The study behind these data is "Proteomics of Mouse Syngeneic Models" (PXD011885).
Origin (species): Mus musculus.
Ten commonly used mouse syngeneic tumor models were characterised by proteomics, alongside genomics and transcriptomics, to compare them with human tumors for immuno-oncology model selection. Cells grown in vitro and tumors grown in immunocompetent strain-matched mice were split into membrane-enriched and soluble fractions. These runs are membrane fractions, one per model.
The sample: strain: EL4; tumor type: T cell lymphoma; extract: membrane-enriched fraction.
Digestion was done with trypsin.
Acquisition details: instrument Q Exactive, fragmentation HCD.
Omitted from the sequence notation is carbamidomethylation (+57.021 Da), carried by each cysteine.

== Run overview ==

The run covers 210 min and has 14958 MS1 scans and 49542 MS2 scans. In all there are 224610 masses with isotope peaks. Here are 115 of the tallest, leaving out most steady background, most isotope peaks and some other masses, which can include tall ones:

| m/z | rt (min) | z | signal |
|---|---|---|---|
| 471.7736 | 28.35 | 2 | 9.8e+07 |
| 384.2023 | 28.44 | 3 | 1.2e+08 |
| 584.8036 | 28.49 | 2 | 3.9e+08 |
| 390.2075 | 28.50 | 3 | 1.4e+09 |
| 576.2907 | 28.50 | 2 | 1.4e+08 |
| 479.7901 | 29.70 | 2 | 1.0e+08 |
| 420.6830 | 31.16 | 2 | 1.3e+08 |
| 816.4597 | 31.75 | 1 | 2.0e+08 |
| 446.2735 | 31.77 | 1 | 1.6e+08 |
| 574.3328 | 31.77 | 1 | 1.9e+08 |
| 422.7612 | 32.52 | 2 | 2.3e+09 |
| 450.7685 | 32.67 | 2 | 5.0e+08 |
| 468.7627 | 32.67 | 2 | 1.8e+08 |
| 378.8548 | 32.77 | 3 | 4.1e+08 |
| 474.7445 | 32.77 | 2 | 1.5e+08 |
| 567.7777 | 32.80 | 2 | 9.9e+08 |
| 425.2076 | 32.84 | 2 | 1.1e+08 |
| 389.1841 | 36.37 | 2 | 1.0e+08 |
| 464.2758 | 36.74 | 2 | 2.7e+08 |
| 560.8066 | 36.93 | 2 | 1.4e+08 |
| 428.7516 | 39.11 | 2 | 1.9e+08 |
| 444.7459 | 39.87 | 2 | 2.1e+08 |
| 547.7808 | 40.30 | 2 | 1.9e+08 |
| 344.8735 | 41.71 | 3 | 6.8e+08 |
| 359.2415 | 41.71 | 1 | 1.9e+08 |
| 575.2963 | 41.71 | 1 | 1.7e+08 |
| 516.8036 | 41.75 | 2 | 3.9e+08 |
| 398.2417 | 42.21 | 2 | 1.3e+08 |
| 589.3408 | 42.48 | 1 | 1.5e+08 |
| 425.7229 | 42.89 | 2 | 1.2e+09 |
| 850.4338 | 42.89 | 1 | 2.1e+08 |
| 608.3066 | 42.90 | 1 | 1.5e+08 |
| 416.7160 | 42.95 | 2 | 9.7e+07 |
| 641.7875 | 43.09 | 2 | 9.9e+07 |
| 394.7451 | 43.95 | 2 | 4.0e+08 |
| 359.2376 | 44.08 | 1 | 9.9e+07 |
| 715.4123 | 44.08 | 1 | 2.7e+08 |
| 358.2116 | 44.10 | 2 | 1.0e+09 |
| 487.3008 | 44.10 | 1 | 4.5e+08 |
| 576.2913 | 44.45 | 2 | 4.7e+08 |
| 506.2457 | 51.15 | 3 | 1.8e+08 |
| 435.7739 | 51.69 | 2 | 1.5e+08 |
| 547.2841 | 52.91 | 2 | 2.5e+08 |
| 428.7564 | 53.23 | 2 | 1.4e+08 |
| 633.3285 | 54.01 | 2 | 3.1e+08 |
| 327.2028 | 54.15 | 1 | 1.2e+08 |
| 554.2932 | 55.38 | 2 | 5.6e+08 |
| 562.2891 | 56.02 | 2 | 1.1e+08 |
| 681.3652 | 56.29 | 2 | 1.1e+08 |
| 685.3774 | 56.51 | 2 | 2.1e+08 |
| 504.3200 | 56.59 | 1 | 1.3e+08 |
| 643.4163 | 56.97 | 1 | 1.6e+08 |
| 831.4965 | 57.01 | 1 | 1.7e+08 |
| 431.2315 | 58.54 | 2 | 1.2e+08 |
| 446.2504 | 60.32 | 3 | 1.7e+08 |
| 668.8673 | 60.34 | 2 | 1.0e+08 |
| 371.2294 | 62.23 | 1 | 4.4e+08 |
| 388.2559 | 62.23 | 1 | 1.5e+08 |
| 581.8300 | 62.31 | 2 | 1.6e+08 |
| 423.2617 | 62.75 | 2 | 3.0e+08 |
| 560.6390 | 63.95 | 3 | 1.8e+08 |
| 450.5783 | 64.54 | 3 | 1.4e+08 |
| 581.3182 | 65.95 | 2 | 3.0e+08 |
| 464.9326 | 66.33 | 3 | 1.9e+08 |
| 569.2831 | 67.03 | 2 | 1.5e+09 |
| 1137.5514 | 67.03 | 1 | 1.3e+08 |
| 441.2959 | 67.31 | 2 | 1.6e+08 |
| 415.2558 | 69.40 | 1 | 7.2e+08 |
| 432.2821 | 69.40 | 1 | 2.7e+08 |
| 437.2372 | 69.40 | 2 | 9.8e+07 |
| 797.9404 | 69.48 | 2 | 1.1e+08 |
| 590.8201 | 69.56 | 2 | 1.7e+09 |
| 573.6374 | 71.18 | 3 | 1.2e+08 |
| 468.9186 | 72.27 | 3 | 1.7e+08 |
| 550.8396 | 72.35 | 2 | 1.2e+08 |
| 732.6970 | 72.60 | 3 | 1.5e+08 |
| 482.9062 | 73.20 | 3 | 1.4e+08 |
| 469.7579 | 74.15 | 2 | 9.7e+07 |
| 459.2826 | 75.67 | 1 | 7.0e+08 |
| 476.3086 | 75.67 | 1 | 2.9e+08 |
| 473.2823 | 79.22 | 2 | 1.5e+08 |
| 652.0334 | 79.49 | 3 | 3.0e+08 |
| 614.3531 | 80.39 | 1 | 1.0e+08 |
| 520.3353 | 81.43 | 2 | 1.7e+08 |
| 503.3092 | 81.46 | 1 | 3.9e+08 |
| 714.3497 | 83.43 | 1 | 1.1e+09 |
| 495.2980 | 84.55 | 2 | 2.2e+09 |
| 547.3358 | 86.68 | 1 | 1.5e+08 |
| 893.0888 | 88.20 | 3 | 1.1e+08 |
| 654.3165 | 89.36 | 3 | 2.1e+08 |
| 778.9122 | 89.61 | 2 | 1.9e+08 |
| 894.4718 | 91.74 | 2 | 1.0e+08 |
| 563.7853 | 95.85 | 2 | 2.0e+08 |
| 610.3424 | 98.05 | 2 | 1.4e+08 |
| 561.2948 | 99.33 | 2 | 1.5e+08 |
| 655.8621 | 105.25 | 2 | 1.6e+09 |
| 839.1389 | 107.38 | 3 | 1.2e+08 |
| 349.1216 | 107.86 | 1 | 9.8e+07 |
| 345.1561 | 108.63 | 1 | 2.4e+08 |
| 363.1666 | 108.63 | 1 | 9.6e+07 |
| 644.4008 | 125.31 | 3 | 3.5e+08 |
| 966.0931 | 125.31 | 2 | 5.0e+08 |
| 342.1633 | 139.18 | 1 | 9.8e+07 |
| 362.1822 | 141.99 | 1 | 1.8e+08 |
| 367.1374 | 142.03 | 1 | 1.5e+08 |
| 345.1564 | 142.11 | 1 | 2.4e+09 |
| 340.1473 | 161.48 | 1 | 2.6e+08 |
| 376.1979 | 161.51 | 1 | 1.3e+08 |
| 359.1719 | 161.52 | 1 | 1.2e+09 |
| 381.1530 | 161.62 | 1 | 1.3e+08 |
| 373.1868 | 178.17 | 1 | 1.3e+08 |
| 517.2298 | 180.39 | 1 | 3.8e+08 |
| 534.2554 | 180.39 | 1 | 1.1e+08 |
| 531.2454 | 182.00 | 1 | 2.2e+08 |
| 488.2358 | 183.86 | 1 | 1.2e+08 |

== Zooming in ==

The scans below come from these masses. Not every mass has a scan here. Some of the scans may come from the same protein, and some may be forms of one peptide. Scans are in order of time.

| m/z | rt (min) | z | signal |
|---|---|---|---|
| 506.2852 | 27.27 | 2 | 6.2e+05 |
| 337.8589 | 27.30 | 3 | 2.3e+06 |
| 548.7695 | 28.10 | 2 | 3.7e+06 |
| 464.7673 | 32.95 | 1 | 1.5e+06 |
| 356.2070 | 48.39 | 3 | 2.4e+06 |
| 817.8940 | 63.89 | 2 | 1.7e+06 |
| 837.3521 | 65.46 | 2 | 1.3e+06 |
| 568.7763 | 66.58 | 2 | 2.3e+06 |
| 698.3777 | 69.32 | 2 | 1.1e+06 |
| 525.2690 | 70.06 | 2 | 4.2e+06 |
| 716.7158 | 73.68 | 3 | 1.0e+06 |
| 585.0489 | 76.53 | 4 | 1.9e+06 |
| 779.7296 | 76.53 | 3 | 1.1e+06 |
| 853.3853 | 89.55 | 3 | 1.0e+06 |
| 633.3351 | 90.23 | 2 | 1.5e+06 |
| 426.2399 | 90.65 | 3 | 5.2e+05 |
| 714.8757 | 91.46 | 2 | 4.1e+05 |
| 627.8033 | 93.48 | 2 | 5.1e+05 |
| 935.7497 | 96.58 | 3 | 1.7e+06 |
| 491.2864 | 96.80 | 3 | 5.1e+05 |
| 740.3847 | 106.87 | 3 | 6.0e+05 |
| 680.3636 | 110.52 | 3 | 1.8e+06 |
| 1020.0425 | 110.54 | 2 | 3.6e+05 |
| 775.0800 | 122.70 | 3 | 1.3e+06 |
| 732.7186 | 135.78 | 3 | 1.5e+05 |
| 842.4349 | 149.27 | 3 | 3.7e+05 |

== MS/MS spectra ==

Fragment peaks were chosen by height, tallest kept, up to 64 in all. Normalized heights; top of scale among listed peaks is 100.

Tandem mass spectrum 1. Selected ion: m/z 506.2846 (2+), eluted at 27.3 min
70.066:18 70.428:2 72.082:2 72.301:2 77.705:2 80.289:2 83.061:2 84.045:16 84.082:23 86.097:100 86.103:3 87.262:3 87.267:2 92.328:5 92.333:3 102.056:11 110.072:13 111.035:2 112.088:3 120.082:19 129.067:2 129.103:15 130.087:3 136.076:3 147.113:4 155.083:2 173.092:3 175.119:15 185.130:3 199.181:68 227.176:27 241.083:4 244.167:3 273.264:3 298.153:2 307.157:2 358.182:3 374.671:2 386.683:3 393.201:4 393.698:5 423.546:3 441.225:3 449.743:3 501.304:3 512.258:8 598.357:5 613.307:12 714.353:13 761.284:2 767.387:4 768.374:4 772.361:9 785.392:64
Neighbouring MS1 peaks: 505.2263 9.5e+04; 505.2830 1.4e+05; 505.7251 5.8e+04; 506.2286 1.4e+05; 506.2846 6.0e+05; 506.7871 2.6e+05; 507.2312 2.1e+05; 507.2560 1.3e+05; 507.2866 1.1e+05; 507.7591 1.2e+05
Peaks accounted for:
y1 175.119
y3 441.225
y4 512.258
y5 613.307
y5 2+ 307.157
y6 714.353
y7 785.392
y7 2+ 393.201
y8 2+ 449.743
b2 227.176
y5-H2O 2+ 298.153
y7-H2O 767.387
y7-NH3 768.374
a2 199.181
int AT-H2O 155.083
int AT 173.092
int IA 185.130
immonium E-H2O 84.045
immonium L/I 86.097
immonium E 102.056
immonium H 110.072
immonium R-NH3 112.088
Rank 1: LIATTAHER (prob. 99%)

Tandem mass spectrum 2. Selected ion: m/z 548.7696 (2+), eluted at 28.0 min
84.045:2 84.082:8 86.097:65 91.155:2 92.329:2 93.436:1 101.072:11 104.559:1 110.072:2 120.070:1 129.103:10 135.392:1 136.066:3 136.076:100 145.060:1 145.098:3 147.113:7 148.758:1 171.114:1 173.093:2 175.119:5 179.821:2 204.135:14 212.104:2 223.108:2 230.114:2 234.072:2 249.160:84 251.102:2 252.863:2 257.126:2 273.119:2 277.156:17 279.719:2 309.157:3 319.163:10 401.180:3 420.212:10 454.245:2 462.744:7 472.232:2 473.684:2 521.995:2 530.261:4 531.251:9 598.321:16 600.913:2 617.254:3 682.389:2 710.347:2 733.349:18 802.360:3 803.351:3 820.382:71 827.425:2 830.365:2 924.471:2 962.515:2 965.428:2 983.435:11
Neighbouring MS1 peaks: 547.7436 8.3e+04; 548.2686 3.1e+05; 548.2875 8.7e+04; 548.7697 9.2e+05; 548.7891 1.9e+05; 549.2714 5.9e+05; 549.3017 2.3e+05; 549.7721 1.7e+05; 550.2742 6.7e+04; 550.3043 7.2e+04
Peaks accounted for:
y1 147.113
y2 204.135
y3 319.163
y4 420.212
y7 733.349
y8 820.382
b2 277.156
y1-H2O 129.103
y5-H2O 530.261
y8-NH3 803.351
y9-H2O 965.428
a2 249.160
int SG 145.060
int QT-H2O 212.104
int YS-CO 223.108
int QT 230.114
int YS 251.102
int QQ 257.126
int SGQ 273.119
int SGQQ 401.180
immonium Q-NH3 84.045
immonium K-NH3 84.082
immonium L/I 86.097
immonium Q 101.072
immonium Y 136.076
Rank 1: LYSGQQTDGK (prob. 99%)

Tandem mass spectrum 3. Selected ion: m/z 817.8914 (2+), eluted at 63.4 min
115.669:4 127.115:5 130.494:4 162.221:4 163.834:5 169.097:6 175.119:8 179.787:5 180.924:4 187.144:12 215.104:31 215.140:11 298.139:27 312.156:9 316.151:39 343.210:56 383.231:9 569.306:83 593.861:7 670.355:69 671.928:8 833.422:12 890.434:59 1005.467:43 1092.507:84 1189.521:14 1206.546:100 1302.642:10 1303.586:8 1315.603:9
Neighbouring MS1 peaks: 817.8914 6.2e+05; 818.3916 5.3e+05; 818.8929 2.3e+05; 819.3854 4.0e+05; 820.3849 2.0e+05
Peaks accounted for:
y1 175.119
y3 343.210
y5 569.306
y6 670.355
y7 833.422
y8 890.434
y9 1005.467
y10 1092.507
y11 1206.546
b2 215.104
b3 316.151
y11-NH3 1189.521
b3-H2O 298.139
int PA 169.097
int TL-CO 187.144
int TL 215.140
Rank 1: VDTLNSDGYTPEPAR (prob. 99%)

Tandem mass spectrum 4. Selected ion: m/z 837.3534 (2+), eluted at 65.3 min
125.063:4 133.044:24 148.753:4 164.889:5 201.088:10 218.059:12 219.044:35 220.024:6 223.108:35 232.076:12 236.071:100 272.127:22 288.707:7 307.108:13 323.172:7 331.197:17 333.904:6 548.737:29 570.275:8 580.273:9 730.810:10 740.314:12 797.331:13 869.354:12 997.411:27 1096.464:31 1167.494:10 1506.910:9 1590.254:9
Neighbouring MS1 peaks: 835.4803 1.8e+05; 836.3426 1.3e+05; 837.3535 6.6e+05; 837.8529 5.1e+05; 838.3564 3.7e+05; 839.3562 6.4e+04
Peaks accounted for:
y2 236.071
y3 307.108
b2 201.088
b6 580.273
b7 740.314
b8 869.354
b9 997.411
b10 1096.464
b11 1167.494
y2-H2O 218.059
int AC 232.076
int AEA 272.127
int PPQ 323.172
immonium C(cam) 133.044
Rank 1: AEGPPQCEQVAEAACG (prob. 99%)

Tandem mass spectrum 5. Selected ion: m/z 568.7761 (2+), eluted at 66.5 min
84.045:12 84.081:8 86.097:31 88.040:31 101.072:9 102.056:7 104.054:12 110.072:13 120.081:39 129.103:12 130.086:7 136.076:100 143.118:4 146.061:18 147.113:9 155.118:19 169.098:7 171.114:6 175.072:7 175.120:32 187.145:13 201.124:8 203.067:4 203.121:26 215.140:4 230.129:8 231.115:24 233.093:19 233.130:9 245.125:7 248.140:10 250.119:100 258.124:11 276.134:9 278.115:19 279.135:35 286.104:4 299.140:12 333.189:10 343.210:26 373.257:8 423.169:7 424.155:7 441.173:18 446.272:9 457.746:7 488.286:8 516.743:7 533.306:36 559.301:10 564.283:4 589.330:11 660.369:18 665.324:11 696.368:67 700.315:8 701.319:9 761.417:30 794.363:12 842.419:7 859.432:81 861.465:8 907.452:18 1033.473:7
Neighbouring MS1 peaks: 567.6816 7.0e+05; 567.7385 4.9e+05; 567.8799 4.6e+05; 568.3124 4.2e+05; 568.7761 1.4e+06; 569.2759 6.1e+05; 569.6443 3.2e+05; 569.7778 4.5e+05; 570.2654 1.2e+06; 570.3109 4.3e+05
Peaks accounted for:
y1 175.120
y3 333.189
y4 446.272
y5 533.306
y6 696.368
y7 859.432
b2 278.115
b3 441.173
y2-NH3 245.125
b3-H2O 423.169
b3-NH3 424.155
a2 250.119
int SL 201.124
immonium L/I 86.097
immonium Y 136.076
Rank 1: NYYYSLASR (prob. 99%)
Likely also present: QFVTATDVVR (2+), giving b2 276.134, y3 373.257, y4 488.286, y5 589.330, y6 660.369, y7 761.417

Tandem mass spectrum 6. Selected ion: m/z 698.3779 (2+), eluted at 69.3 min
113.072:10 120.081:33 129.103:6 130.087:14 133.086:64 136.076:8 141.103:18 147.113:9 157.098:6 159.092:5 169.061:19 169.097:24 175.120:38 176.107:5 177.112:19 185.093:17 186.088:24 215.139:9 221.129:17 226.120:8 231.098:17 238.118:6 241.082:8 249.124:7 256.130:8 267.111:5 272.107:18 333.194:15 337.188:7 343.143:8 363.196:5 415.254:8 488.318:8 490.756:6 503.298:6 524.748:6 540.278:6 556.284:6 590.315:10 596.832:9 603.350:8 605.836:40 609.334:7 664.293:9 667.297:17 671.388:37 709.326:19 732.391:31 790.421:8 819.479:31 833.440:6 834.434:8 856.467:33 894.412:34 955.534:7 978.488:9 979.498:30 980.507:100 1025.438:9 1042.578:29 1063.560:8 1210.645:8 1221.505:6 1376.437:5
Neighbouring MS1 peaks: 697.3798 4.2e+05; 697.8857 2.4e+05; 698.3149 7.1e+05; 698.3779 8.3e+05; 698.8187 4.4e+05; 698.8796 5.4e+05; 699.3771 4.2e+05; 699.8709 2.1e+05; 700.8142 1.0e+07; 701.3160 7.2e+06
Peaks accounted for:
y1 147.113
y2 333.194
y4 503.298
y6 671.388
y8 856.467
y9 955.534
y10 1042.578
y12 1210.645
y12 2+ 605.836
b2 186.088
b6 540.278
b12 1063.560
y1-H2O 129.103
y1-NH3 130.087
y12-H2O 2+ 596.832
b2-NH3 169.061
int PAG 226.120
int PAS-H2O 238.118
int PAS 256.130
immonium W 159.092
Rank 1: GQPASVGQPAGIWK (prob. 99%)

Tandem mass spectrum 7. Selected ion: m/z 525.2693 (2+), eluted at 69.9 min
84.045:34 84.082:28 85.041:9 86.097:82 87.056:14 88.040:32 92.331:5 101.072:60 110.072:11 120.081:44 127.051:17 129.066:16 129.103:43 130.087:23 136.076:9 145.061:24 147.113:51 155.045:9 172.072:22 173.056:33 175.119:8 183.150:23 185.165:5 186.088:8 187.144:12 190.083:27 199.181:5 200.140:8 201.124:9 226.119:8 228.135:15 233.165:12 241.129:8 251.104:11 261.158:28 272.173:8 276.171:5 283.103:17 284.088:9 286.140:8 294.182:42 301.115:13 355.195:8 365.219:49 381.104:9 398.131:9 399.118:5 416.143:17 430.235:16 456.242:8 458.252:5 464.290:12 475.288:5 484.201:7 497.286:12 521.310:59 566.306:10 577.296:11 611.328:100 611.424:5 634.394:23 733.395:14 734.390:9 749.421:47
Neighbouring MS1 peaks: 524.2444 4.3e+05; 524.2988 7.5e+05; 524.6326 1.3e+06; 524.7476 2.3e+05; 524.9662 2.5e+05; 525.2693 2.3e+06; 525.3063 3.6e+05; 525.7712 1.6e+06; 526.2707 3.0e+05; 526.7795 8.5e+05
Peaks accounted for: none made
Rank 1: unidentified

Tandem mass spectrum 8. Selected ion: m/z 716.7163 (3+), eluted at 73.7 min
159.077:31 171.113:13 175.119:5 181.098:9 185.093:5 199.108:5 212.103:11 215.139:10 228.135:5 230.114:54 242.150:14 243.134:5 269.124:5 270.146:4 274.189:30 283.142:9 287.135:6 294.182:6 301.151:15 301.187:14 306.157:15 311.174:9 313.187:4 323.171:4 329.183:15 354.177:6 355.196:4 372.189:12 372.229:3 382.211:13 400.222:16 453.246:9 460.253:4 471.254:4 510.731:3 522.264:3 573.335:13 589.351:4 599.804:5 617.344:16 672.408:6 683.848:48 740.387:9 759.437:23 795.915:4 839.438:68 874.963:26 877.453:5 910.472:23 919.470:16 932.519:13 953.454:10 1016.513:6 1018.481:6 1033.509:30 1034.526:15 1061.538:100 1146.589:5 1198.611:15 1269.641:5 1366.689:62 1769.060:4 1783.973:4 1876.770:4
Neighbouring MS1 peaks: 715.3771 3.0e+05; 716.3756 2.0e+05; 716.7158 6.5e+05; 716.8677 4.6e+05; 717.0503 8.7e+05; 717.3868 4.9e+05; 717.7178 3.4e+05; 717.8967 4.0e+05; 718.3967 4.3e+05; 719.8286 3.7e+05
Peaks accounted for:
y1 175.119
y7 877.453
y9 1061.538
y10 1198.611
y10 2+ 599.804
y11 1269.641
y12 1366.689
y12 2+ 683.848
y13 2+ 740.387
y15 2+ 839.438
y17 2+ 910.472
b2 159.077
b3 230.114
b4 329.183
b5 400.222
b6 471.254
b18 2+ 874.963
y9-H2O 2+ 522.264
b3-H2O 212.103
b4-H2O 311.174
b5-H2O 382.211
b6-H2O 453.246
b11-H2O 932.519
a4 301.187
int AV 171.113
int PT-H2O 181.098
int PS 185.093
int PT 199.108
int TL 215.139
int AAV 242.150
int APT 270.146
int PAH 306.157
int AAVA 313.187
int QPQ 354.177
int PTLPAH 617.344
Rank 1: SAAVAAPTLPAHPSTFTQPQR (prob. 99%)

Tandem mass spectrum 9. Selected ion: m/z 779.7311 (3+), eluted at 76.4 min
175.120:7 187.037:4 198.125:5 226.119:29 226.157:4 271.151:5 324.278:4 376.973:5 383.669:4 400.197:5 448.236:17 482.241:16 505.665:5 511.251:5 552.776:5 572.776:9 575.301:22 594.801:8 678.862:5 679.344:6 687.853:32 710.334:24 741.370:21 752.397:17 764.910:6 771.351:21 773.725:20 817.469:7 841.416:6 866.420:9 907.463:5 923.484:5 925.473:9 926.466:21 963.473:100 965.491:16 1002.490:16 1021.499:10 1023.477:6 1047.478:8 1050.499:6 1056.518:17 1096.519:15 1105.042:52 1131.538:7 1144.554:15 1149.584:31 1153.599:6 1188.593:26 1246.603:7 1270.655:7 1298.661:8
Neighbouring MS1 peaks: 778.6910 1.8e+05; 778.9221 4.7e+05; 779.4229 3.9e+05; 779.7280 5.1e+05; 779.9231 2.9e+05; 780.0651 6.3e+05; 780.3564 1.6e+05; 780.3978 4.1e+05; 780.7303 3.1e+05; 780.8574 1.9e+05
Peaks accounted for:
y1 175.120
y3 448.236
y5 710.334
y7 866.420
y8 963.473
y8 2+ 482.241
y10 1188.593
y10 2+ 594.801
y15 2+ 841.416
y18 2+ 1056.518
y19 2+ 1105.042
b2 226.157
b8 907.463
b10 1149.584
b10 2+ 575.301
b12 2+ 687.853
y19-NH3 2+ 1096.519
b12-NH3 2+ 679.344
prec-H2O 3+ 773.725
int PQ-CO 198.125
int PQ 226.119
int NR 271.151
Rank 1: KPCNRPPGLEPQPGVFDCLR (prob. 99%)

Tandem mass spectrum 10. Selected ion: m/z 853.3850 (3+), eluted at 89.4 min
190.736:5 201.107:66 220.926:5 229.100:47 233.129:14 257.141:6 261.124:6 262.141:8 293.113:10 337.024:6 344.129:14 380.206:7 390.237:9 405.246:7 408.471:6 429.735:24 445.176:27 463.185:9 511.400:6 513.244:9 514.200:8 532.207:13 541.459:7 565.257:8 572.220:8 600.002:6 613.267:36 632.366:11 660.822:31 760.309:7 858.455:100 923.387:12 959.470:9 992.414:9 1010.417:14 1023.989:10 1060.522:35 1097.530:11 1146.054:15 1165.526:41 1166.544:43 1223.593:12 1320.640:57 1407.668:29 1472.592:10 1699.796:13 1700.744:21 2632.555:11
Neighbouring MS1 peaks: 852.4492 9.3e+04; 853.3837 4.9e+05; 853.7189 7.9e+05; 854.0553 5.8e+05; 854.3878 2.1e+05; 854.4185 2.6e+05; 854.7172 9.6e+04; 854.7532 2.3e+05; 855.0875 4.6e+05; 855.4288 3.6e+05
Peaks accounted for:
y2 262.141
y3 390.237
y5 632.366
y7 858.455
y7 2+ 429.735
y9 1060.522
y10 1223.593
y11 1320.640
y11 2+ 660.822
y12 1407.668
y14 1699.796
y20 2+ 1165.526
b2 229.100
b5 572.220
b7 760.309
a2 201.107
int PY-CO 233.129
int PY 261.124
int YE 293.113
int PMD 344.129
int PMDT 445.176
int PYSD 463.185
int PMDTS 532.207
Rank 1: PMPMDTSVYESPYSDPEELKDK (prob. 99%)

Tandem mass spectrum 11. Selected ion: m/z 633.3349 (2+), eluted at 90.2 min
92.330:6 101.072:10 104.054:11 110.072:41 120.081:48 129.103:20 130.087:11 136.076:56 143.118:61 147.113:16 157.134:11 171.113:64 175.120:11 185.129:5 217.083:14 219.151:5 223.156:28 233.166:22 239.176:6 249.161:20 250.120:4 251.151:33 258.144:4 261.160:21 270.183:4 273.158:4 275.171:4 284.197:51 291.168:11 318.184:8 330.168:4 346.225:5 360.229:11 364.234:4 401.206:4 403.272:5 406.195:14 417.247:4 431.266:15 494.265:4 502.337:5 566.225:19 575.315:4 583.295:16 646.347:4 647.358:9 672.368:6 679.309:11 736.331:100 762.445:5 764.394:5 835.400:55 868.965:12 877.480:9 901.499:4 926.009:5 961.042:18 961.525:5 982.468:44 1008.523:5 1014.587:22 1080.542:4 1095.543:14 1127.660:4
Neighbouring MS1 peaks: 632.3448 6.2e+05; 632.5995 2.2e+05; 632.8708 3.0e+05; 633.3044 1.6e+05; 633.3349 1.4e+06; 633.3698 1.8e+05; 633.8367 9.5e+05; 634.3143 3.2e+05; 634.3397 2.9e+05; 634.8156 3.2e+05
Peaks accounted for:
y1 147.113
y3 291.168
y4 406.195
y5 566.225
y6 679.309
y7 736.331
y8 835.400
y9 982.468
y10 1095.543
b2 171.113
b3 284.197
b4 431.266
y1-H2O 129.103
y1-NH3 130.087
y3-H2O 273.158
a2 143.118
a4 403.272
int LF-CO 233.166
int LF 261.160
int VGL 270.183
int VLF 360.229
int LFVG 417.247
immonium F 120.081
Rank 1: AVLFVGLCDSGK (prob. 99%)

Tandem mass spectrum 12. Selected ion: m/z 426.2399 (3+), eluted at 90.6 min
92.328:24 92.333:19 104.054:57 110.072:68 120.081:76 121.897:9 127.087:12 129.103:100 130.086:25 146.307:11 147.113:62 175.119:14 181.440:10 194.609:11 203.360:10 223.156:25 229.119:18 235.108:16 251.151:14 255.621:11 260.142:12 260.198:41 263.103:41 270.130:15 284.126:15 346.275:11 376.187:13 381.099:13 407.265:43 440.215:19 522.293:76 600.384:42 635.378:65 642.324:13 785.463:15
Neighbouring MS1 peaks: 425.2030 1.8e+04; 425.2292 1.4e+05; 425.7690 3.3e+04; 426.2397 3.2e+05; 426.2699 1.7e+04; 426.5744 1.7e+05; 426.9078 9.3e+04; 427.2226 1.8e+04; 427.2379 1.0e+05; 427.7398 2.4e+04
Peaks accounted for:
y1 147.113
y2 260.198
y3 407.265
y4 522.293
y5 635.378
b2 260.142
b6 642.324
y1-H2O 129.103
y1-NH3 130.086
int EV 229.119
int DF-CO 235.108
int DF 263.103
int GPE 284.126
int LDF 376.187
immonium M 104.054
immonium F 120.081
Rank 1: MKGPEVLDFIK (prob. 99%)

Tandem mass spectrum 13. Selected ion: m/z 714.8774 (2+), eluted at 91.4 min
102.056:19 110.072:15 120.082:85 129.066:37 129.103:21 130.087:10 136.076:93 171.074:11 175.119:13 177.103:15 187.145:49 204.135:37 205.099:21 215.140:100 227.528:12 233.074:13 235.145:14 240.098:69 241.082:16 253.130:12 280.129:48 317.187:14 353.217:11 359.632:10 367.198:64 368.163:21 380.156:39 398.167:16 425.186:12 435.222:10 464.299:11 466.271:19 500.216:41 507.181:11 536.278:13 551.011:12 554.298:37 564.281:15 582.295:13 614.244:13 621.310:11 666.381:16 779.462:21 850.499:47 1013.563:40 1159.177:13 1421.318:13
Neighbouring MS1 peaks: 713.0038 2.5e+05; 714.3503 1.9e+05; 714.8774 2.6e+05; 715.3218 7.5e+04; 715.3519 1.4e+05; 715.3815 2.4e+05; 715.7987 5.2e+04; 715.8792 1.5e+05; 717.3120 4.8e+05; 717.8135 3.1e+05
Peaks accounted for:
y2 204.135
y3 367.198
y4 466.271
y6 666.381
y7 779.462
y8 850.499
y9 1013.563
y1-H2O 129.103
y1-NH3 130.087
b2-H2O 240.098
b2-NH3 241.082
b4-H2O 398.167
a1 102.056
int YALS 435.222
immonium Y 136.076
Rank 1: EQGTYALSLVYGK (prob. 99%)

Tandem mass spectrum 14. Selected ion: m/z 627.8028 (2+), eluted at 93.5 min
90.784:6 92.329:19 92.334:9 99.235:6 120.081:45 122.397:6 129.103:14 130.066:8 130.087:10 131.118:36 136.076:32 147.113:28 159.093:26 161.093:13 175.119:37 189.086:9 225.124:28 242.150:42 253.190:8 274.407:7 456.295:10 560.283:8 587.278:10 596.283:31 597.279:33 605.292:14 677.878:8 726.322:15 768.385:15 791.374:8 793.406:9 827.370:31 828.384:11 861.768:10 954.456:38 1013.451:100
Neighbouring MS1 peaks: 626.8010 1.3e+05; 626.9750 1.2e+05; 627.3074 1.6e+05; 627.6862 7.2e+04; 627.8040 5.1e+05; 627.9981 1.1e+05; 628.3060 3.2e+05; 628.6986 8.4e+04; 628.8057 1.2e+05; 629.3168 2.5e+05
Peaks accounted for:
y1 175.119
y5 597.279
y6 726.322
y7 827.370
y8 1013.451
b2 242.150
b2-NH3 225.124
immonium F 120.081
immonium W 159.093
Rank 1: LQWTEFSGMR (prob. 99%)

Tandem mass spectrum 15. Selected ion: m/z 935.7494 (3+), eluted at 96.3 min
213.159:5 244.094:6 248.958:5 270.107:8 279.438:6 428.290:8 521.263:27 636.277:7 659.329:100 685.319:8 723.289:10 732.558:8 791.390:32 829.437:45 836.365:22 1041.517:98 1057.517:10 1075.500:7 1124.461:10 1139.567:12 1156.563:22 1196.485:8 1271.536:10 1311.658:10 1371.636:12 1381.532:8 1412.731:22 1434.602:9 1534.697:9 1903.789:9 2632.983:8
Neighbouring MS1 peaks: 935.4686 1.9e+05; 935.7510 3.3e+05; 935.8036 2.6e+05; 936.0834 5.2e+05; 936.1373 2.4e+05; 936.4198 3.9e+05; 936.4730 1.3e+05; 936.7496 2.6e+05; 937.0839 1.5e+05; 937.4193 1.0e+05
Peaks accounted for:
y5 659.329
y7 829.437
y9 1041.517
y9 2+ 521.263
y10 1156.563
y12 1371.636
y13 1534.697
b7 723.289
b8 836.365
b10 1124.461
b11 1271.536
b11 2+ 636.277
b12 1434.602
int QD 244.094
int PDG 270.107
Rank 1: AHCGPAELCQFYSQDPDGLPCNLR (prob. 90%)

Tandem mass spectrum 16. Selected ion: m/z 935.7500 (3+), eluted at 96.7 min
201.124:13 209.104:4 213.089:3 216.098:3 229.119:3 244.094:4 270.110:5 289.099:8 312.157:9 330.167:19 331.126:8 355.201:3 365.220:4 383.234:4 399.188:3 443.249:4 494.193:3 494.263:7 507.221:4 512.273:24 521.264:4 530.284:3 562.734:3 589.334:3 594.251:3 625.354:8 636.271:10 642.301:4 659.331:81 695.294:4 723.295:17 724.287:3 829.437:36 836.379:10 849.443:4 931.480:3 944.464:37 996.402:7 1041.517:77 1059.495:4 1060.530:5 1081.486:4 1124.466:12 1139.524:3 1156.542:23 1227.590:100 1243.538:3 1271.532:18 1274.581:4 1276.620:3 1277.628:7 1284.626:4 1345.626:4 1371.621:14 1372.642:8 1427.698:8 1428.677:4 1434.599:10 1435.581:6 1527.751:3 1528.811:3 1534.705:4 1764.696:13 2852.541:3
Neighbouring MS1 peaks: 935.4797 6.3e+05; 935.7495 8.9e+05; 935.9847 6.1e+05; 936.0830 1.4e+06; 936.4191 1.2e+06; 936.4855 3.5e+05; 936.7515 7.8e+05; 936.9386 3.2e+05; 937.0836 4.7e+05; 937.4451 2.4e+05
Same precursor as scan 15 and at about the same time. The peaks in common include that scan's b12, y5, y7, y9, y9 2+, y10, y12 and y13.
Peaks accounted for:
y5 659.331
y5 2+ 330.167
y7 829.437
y8 944.464
y9 1041.517
y9 2+ 521.264
y10 1156.542
y12 1371.621
y13 1534.705
b2 209.104
b6 594.251
b7 723.295
b8 836.379
b9 996.402
b10 1124.466
b10 2+ 562.734
b11 1271.532
b11 2+ 636.271
b12 1434.599
b15 1764.696
y5-NH3 642.301
y10-NH3 1139.524
a7 695.294
a11 1243.538
int DP 213.089
int SQ 216.098
int QD 244.094
int PDG 270.110
int CQ 289.099
int SQD 331.126
int YSQD 494.193
Rank 1: AHCGPAELCQFYSQDPDGLPCNLR (prob. 99%)

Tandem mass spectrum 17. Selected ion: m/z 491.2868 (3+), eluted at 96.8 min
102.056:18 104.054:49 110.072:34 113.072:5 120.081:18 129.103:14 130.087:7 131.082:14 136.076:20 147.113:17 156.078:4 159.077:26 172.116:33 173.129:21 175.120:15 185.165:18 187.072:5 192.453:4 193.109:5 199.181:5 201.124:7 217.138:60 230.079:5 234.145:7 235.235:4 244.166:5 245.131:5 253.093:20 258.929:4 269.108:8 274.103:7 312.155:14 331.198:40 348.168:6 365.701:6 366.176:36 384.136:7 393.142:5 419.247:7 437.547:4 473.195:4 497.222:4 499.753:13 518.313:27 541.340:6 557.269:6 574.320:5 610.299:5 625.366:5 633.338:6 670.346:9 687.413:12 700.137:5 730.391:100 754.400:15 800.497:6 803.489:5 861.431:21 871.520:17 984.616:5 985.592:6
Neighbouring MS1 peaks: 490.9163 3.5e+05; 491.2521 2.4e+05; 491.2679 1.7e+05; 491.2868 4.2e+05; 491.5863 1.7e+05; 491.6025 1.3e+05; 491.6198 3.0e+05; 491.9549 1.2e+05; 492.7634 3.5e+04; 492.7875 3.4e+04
Peaks accounted for:
y1 147.113
y2 234.145
y3 331.198
y5 574.320
y6 687.413
y7 800.497
y8 871.520
y9 984.616
b2 159.077
y1-H2O 129.103
y1-NH3 130.087
a2 131.082
immonium E 102.056
Rank 1: TGESILALLKDPSK (prob. 99%)

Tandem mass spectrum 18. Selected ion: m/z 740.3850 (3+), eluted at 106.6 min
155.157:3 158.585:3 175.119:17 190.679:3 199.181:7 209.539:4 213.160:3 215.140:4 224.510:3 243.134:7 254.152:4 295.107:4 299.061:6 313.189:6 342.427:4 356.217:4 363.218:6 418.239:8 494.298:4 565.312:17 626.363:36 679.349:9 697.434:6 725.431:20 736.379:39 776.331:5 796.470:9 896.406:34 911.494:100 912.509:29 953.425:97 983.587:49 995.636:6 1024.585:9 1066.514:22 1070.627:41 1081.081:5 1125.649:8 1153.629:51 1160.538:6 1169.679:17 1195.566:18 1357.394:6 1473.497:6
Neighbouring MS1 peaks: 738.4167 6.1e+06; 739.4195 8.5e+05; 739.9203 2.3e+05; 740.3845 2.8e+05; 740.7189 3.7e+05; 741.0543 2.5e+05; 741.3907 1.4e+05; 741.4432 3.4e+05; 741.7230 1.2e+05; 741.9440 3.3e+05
Peaks accounted for:
y1 175.119
y4 418.239
y5 565.312
y6 679.349
y7 736.379
y8 896.406
y9 953.425
y10 1066.514
y11 1195.566
b5 626.363
b6 725.431
b6 2+ 363.218
b7 796.470
b8 911.494
b9 1024.585
b10 1153.629
a6 697.434
int LV 213.160
int IE-CO 215.140
int IE 243.134
int IEL 356.217
Rank 1: RENLLVADIELGCGNFGSVR (prob. 99%)

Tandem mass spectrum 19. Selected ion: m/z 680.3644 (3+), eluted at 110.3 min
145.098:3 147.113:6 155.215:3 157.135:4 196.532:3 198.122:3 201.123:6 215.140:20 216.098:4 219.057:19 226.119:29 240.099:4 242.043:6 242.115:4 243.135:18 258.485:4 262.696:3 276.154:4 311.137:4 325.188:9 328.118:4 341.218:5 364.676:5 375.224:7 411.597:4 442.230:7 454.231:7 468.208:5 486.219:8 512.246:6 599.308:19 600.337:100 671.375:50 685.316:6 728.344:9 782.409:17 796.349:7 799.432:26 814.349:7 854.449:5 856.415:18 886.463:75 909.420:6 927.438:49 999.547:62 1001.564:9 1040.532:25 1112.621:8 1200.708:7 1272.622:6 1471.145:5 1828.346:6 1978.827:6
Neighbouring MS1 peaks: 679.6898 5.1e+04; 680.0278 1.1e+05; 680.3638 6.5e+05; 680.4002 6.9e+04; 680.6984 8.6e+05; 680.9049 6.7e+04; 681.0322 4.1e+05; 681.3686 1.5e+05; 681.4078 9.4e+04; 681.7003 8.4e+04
Peaks accounted for:
y1 147.113
y2 276.154
y3 375.224
y5 600.337
y6 671.375
y7 799.432
y8 886.463
y9 999.547
y10 1112.621
b2 243.135
b5 486.219
b6 599.308
b7 728.344
b8 856.415
b9 927.438
b10 1040.532
y7-NH3 782.409
b5-H2O 468.208
b9-H2O 909.420
a2 215.140
int PQ-CO 198.122
int IS 201.123
int SQ 216.098
int PQ 226.119
int PQV 325.188
int ALEQ 442.230
int PQVE 454.231
Rank 1: LEGDALEQAIISQAPQVEK (prob. 99%)

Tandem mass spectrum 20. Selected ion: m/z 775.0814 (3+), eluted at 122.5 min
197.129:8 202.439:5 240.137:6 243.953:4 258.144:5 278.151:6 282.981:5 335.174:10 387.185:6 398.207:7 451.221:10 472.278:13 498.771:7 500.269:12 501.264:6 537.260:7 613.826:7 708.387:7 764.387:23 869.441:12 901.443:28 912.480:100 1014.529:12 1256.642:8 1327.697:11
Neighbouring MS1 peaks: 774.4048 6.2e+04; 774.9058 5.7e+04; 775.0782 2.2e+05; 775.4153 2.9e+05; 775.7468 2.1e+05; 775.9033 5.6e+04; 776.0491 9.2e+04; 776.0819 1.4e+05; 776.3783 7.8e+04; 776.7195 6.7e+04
Peaks accounted for:
y2 278.151
y3 335.174
y5 537.260
y7 764.387
y8 901.443
y8 2+ 451.221
y9 1014.529
y11 1256.642
y12 1327.697
y17 2+ 912.480
b2 258.144
b3 387.185
b4 500.269
b9 2+ 498.771
b2-H2O 240.137
a4 472.278
int PV 197.129
Rank 1: KEEIPVSNVAELLHQVAMGMK (prob. 99%)

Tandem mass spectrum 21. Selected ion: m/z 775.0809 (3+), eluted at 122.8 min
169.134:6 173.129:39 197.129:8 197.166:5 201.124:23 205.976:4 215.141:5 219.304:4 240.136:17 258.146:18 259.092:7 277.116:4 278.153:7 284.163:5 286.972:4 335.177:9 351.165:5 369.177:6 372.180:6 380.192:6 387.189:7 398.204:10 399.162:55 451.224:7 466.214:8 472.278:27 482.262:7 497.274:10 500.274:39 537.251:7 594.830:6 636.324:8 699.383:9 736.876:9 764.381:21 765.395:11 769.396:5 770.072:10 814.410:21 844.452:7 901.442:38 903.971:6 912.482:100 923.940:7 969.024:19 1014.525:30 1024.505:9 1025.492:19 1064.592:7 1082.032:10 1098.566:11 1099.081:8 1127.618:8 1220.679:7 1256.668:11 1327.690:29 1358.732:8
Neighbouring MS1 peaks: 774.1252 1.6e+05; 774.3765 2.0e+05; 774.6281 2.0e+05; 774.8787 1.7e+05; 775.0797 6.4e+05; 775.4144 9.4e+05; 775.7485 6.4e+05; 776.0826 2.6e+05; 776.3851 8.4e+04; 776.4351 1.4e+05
Same precursor as scan 20 and at about the same time. Shared peaks include that scan's y3, y5, y7, y8, y8 2+, y9, y12 and y17 2+.
Peaks accounted for:
y2 278.153
y3 335.177
y4 466.214
y5 537.251
y6 636.324
y7 764.381
y8 901.442
y8 2+ 451.224
y9 1014.525
y10 1127.618
y12 1327.690
y17 2+ 912.482
y18 2+ 969.024
b2 258.146
b3 387.189
b4 500.274
b15 2+ 844.452
y17-NH3 2+ 903.971
b2-H2O 240.136
b3-H2O 369.177
b4-H2O 482.262
a4 472.278
prec-NH3 3+ 769.396
int PV-CO 169.134
int PV 197.129
int EE 259.092
int PVS 284.163
int EEI 372.180
int PVSN 398.204
int PVSNV 497.274
Rank 1: KEEIPVSNVAELLHQVAMGMK (prob. 98%)

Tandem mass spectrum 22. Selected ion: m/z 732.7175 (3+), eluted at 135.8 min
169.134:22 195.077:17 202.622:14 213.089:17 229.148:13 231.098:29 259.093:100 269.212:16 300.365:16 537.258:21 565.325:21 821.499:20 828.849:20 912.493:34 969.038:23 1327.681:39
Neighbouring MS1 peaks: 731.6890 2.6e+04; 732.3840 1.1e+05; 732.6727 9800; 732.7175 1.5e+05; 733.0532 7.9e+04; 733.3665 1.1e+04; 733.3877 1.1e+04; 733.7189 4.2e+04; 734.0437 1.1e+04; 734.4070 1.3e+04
Peaks accounted for:
y5 537.258
y12 1327.681
y17 2+ 912.493
y18 2+ 969.038
b2 259.093
a2 231.098
Rank 1: EEIPVSNVAELLHQVAMGMK picked at isotope +1 (prob. 60%)

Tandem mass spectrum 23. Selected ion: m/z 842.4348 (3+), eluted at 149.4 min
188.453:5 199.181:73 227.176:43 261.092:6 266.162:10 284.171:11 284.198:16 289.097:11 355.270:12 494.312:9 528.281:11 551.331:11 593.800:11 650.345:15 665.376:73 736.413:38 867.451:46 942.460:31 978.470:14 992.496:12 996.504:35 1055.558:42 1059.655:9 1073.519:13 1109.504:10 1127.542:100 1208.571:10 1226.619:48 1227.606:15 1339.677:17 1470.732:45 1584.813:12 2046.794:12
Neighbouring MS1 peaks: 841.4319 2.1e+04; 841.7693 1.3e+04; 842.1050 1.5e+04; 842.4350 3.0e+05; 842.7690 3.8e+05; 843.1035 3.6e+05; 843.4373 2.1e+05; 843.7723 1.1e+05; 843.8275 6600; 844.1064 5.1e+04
Peaks accounted for:
y2 284.171
y4 494.312
y5 551.331
y7 665.376
y8 736.413
y9 867.451
y10 996.504
y11 1127.542
y12 1226.619
y13 1339.677
y14 1470.732
b2 227.176
b3 284.198
b9 942.460
b10 1055.558
y2-H2O 266.162
y10-H2O 978.470
a2 199.181
int ME 261.092
int CQ 289.097
Rank 1: LIGVCQAEALMLVMEMAGGGPLHK (prob. 99%)

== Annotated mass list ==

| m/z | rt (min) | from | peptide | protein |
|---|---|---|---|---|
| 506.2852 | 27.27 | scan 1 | LIATTAHER | Zap70 |
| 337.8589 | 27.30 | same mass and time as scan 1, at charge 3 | LIATTAHER | Zap70 |
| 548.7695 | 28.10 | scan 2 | LYSGQQTDGK | Zap70 |
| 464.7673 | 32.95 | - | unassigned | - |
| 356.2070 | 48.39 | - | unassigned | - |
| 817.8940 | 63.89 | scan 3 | VDTLNSDGYTPEPAR | Zap70 |
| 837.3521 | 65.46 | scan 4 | AEGPPQCEQVAEAACG | Zap70 |
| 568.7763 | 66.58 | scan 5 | NYYYSLASR | Zap70 |
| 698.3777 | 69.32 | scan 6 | GQPASVGQPAGIWK | Alg3 |
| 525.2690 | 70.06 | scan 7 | unassigned | - |
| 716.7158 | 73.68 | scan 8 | SAAVAAPTLPAHPSTFTQPQR | Zap70 |
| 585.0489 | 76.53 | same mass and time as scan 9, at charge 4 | KPCNRPPGLEPQPGVFDCLR | Zap70 |
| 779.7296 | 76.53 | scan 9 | KPCNRPPGLEPQPGVFDCLR | Zap70 |
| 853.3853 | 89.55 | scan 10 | PMPMDTSVYESPYSDPEELKDK | Zap70 |
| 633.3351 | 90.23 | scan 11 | AVLFVGLCDSGK | Srprb |
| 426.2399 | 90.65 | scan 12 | MKGPEVLDFIK | Zap70 |
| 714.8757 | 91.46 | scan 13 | EQGTYALSLVYGK | Zap70 |
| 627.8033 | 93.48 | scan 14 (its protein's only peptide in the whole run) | LQWTEFSGMR | Otulinl (rests on one peptide) |
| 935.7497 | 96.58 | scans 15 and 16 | AHCGPAELCQFYSQDPDGLPCNLR | Zap70 |
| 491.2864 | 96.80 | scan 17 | TGESILALLKDPSK | Alg3 |
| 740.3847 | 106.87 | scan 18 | RENLLVADIELGCGNFGSVR | Zap70 |
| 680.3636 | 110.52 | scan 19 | LEGDALEQAIISQAPQVEK | Zap70 |
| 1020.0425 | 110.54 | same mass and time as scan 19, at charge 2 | LEGDALEQAIISQAPQVEK | Zap70 |
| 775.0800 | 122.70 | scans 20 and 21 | KEEIPVSNVAELLHQVAMGMK | Zap70 |
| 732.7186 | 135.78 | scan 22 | EEIPVSNVAELLHQVAMGMK picked at isotope +1 (uncertain) | Zap70, if the peptide is right |
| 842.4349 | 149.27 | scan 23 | LIGVCQAEALMLVMEMAGGGPLHK | Zap70 |

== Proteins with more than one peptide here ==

- Scans 1, 2, 3, 4, 5, 8, 9, 10, 12, 13, 15, 16, 18, 19, 20, 21 and 23: 15 peptides of Tyrosine-protein kinase ZAP-70 (Zap70, P43404). These scans cover residues 76-119, 133-160, 177-186, 194-206, 260-280, 282-296, 306-327, 333-352, 400-423, 429-449, 542-552 and 594-618 of its 618 residues. Scan 22 may belong here too.
- Scans 6 and 17: 2 peptides of Dol-P-Man:Man(5)GlcNAc(2)-PP-Dol alpha-1,3-mannosyltransferase (Alg3, Q8K2A8). These scans cover residues 9-22 and 312-325 of its 438 residues.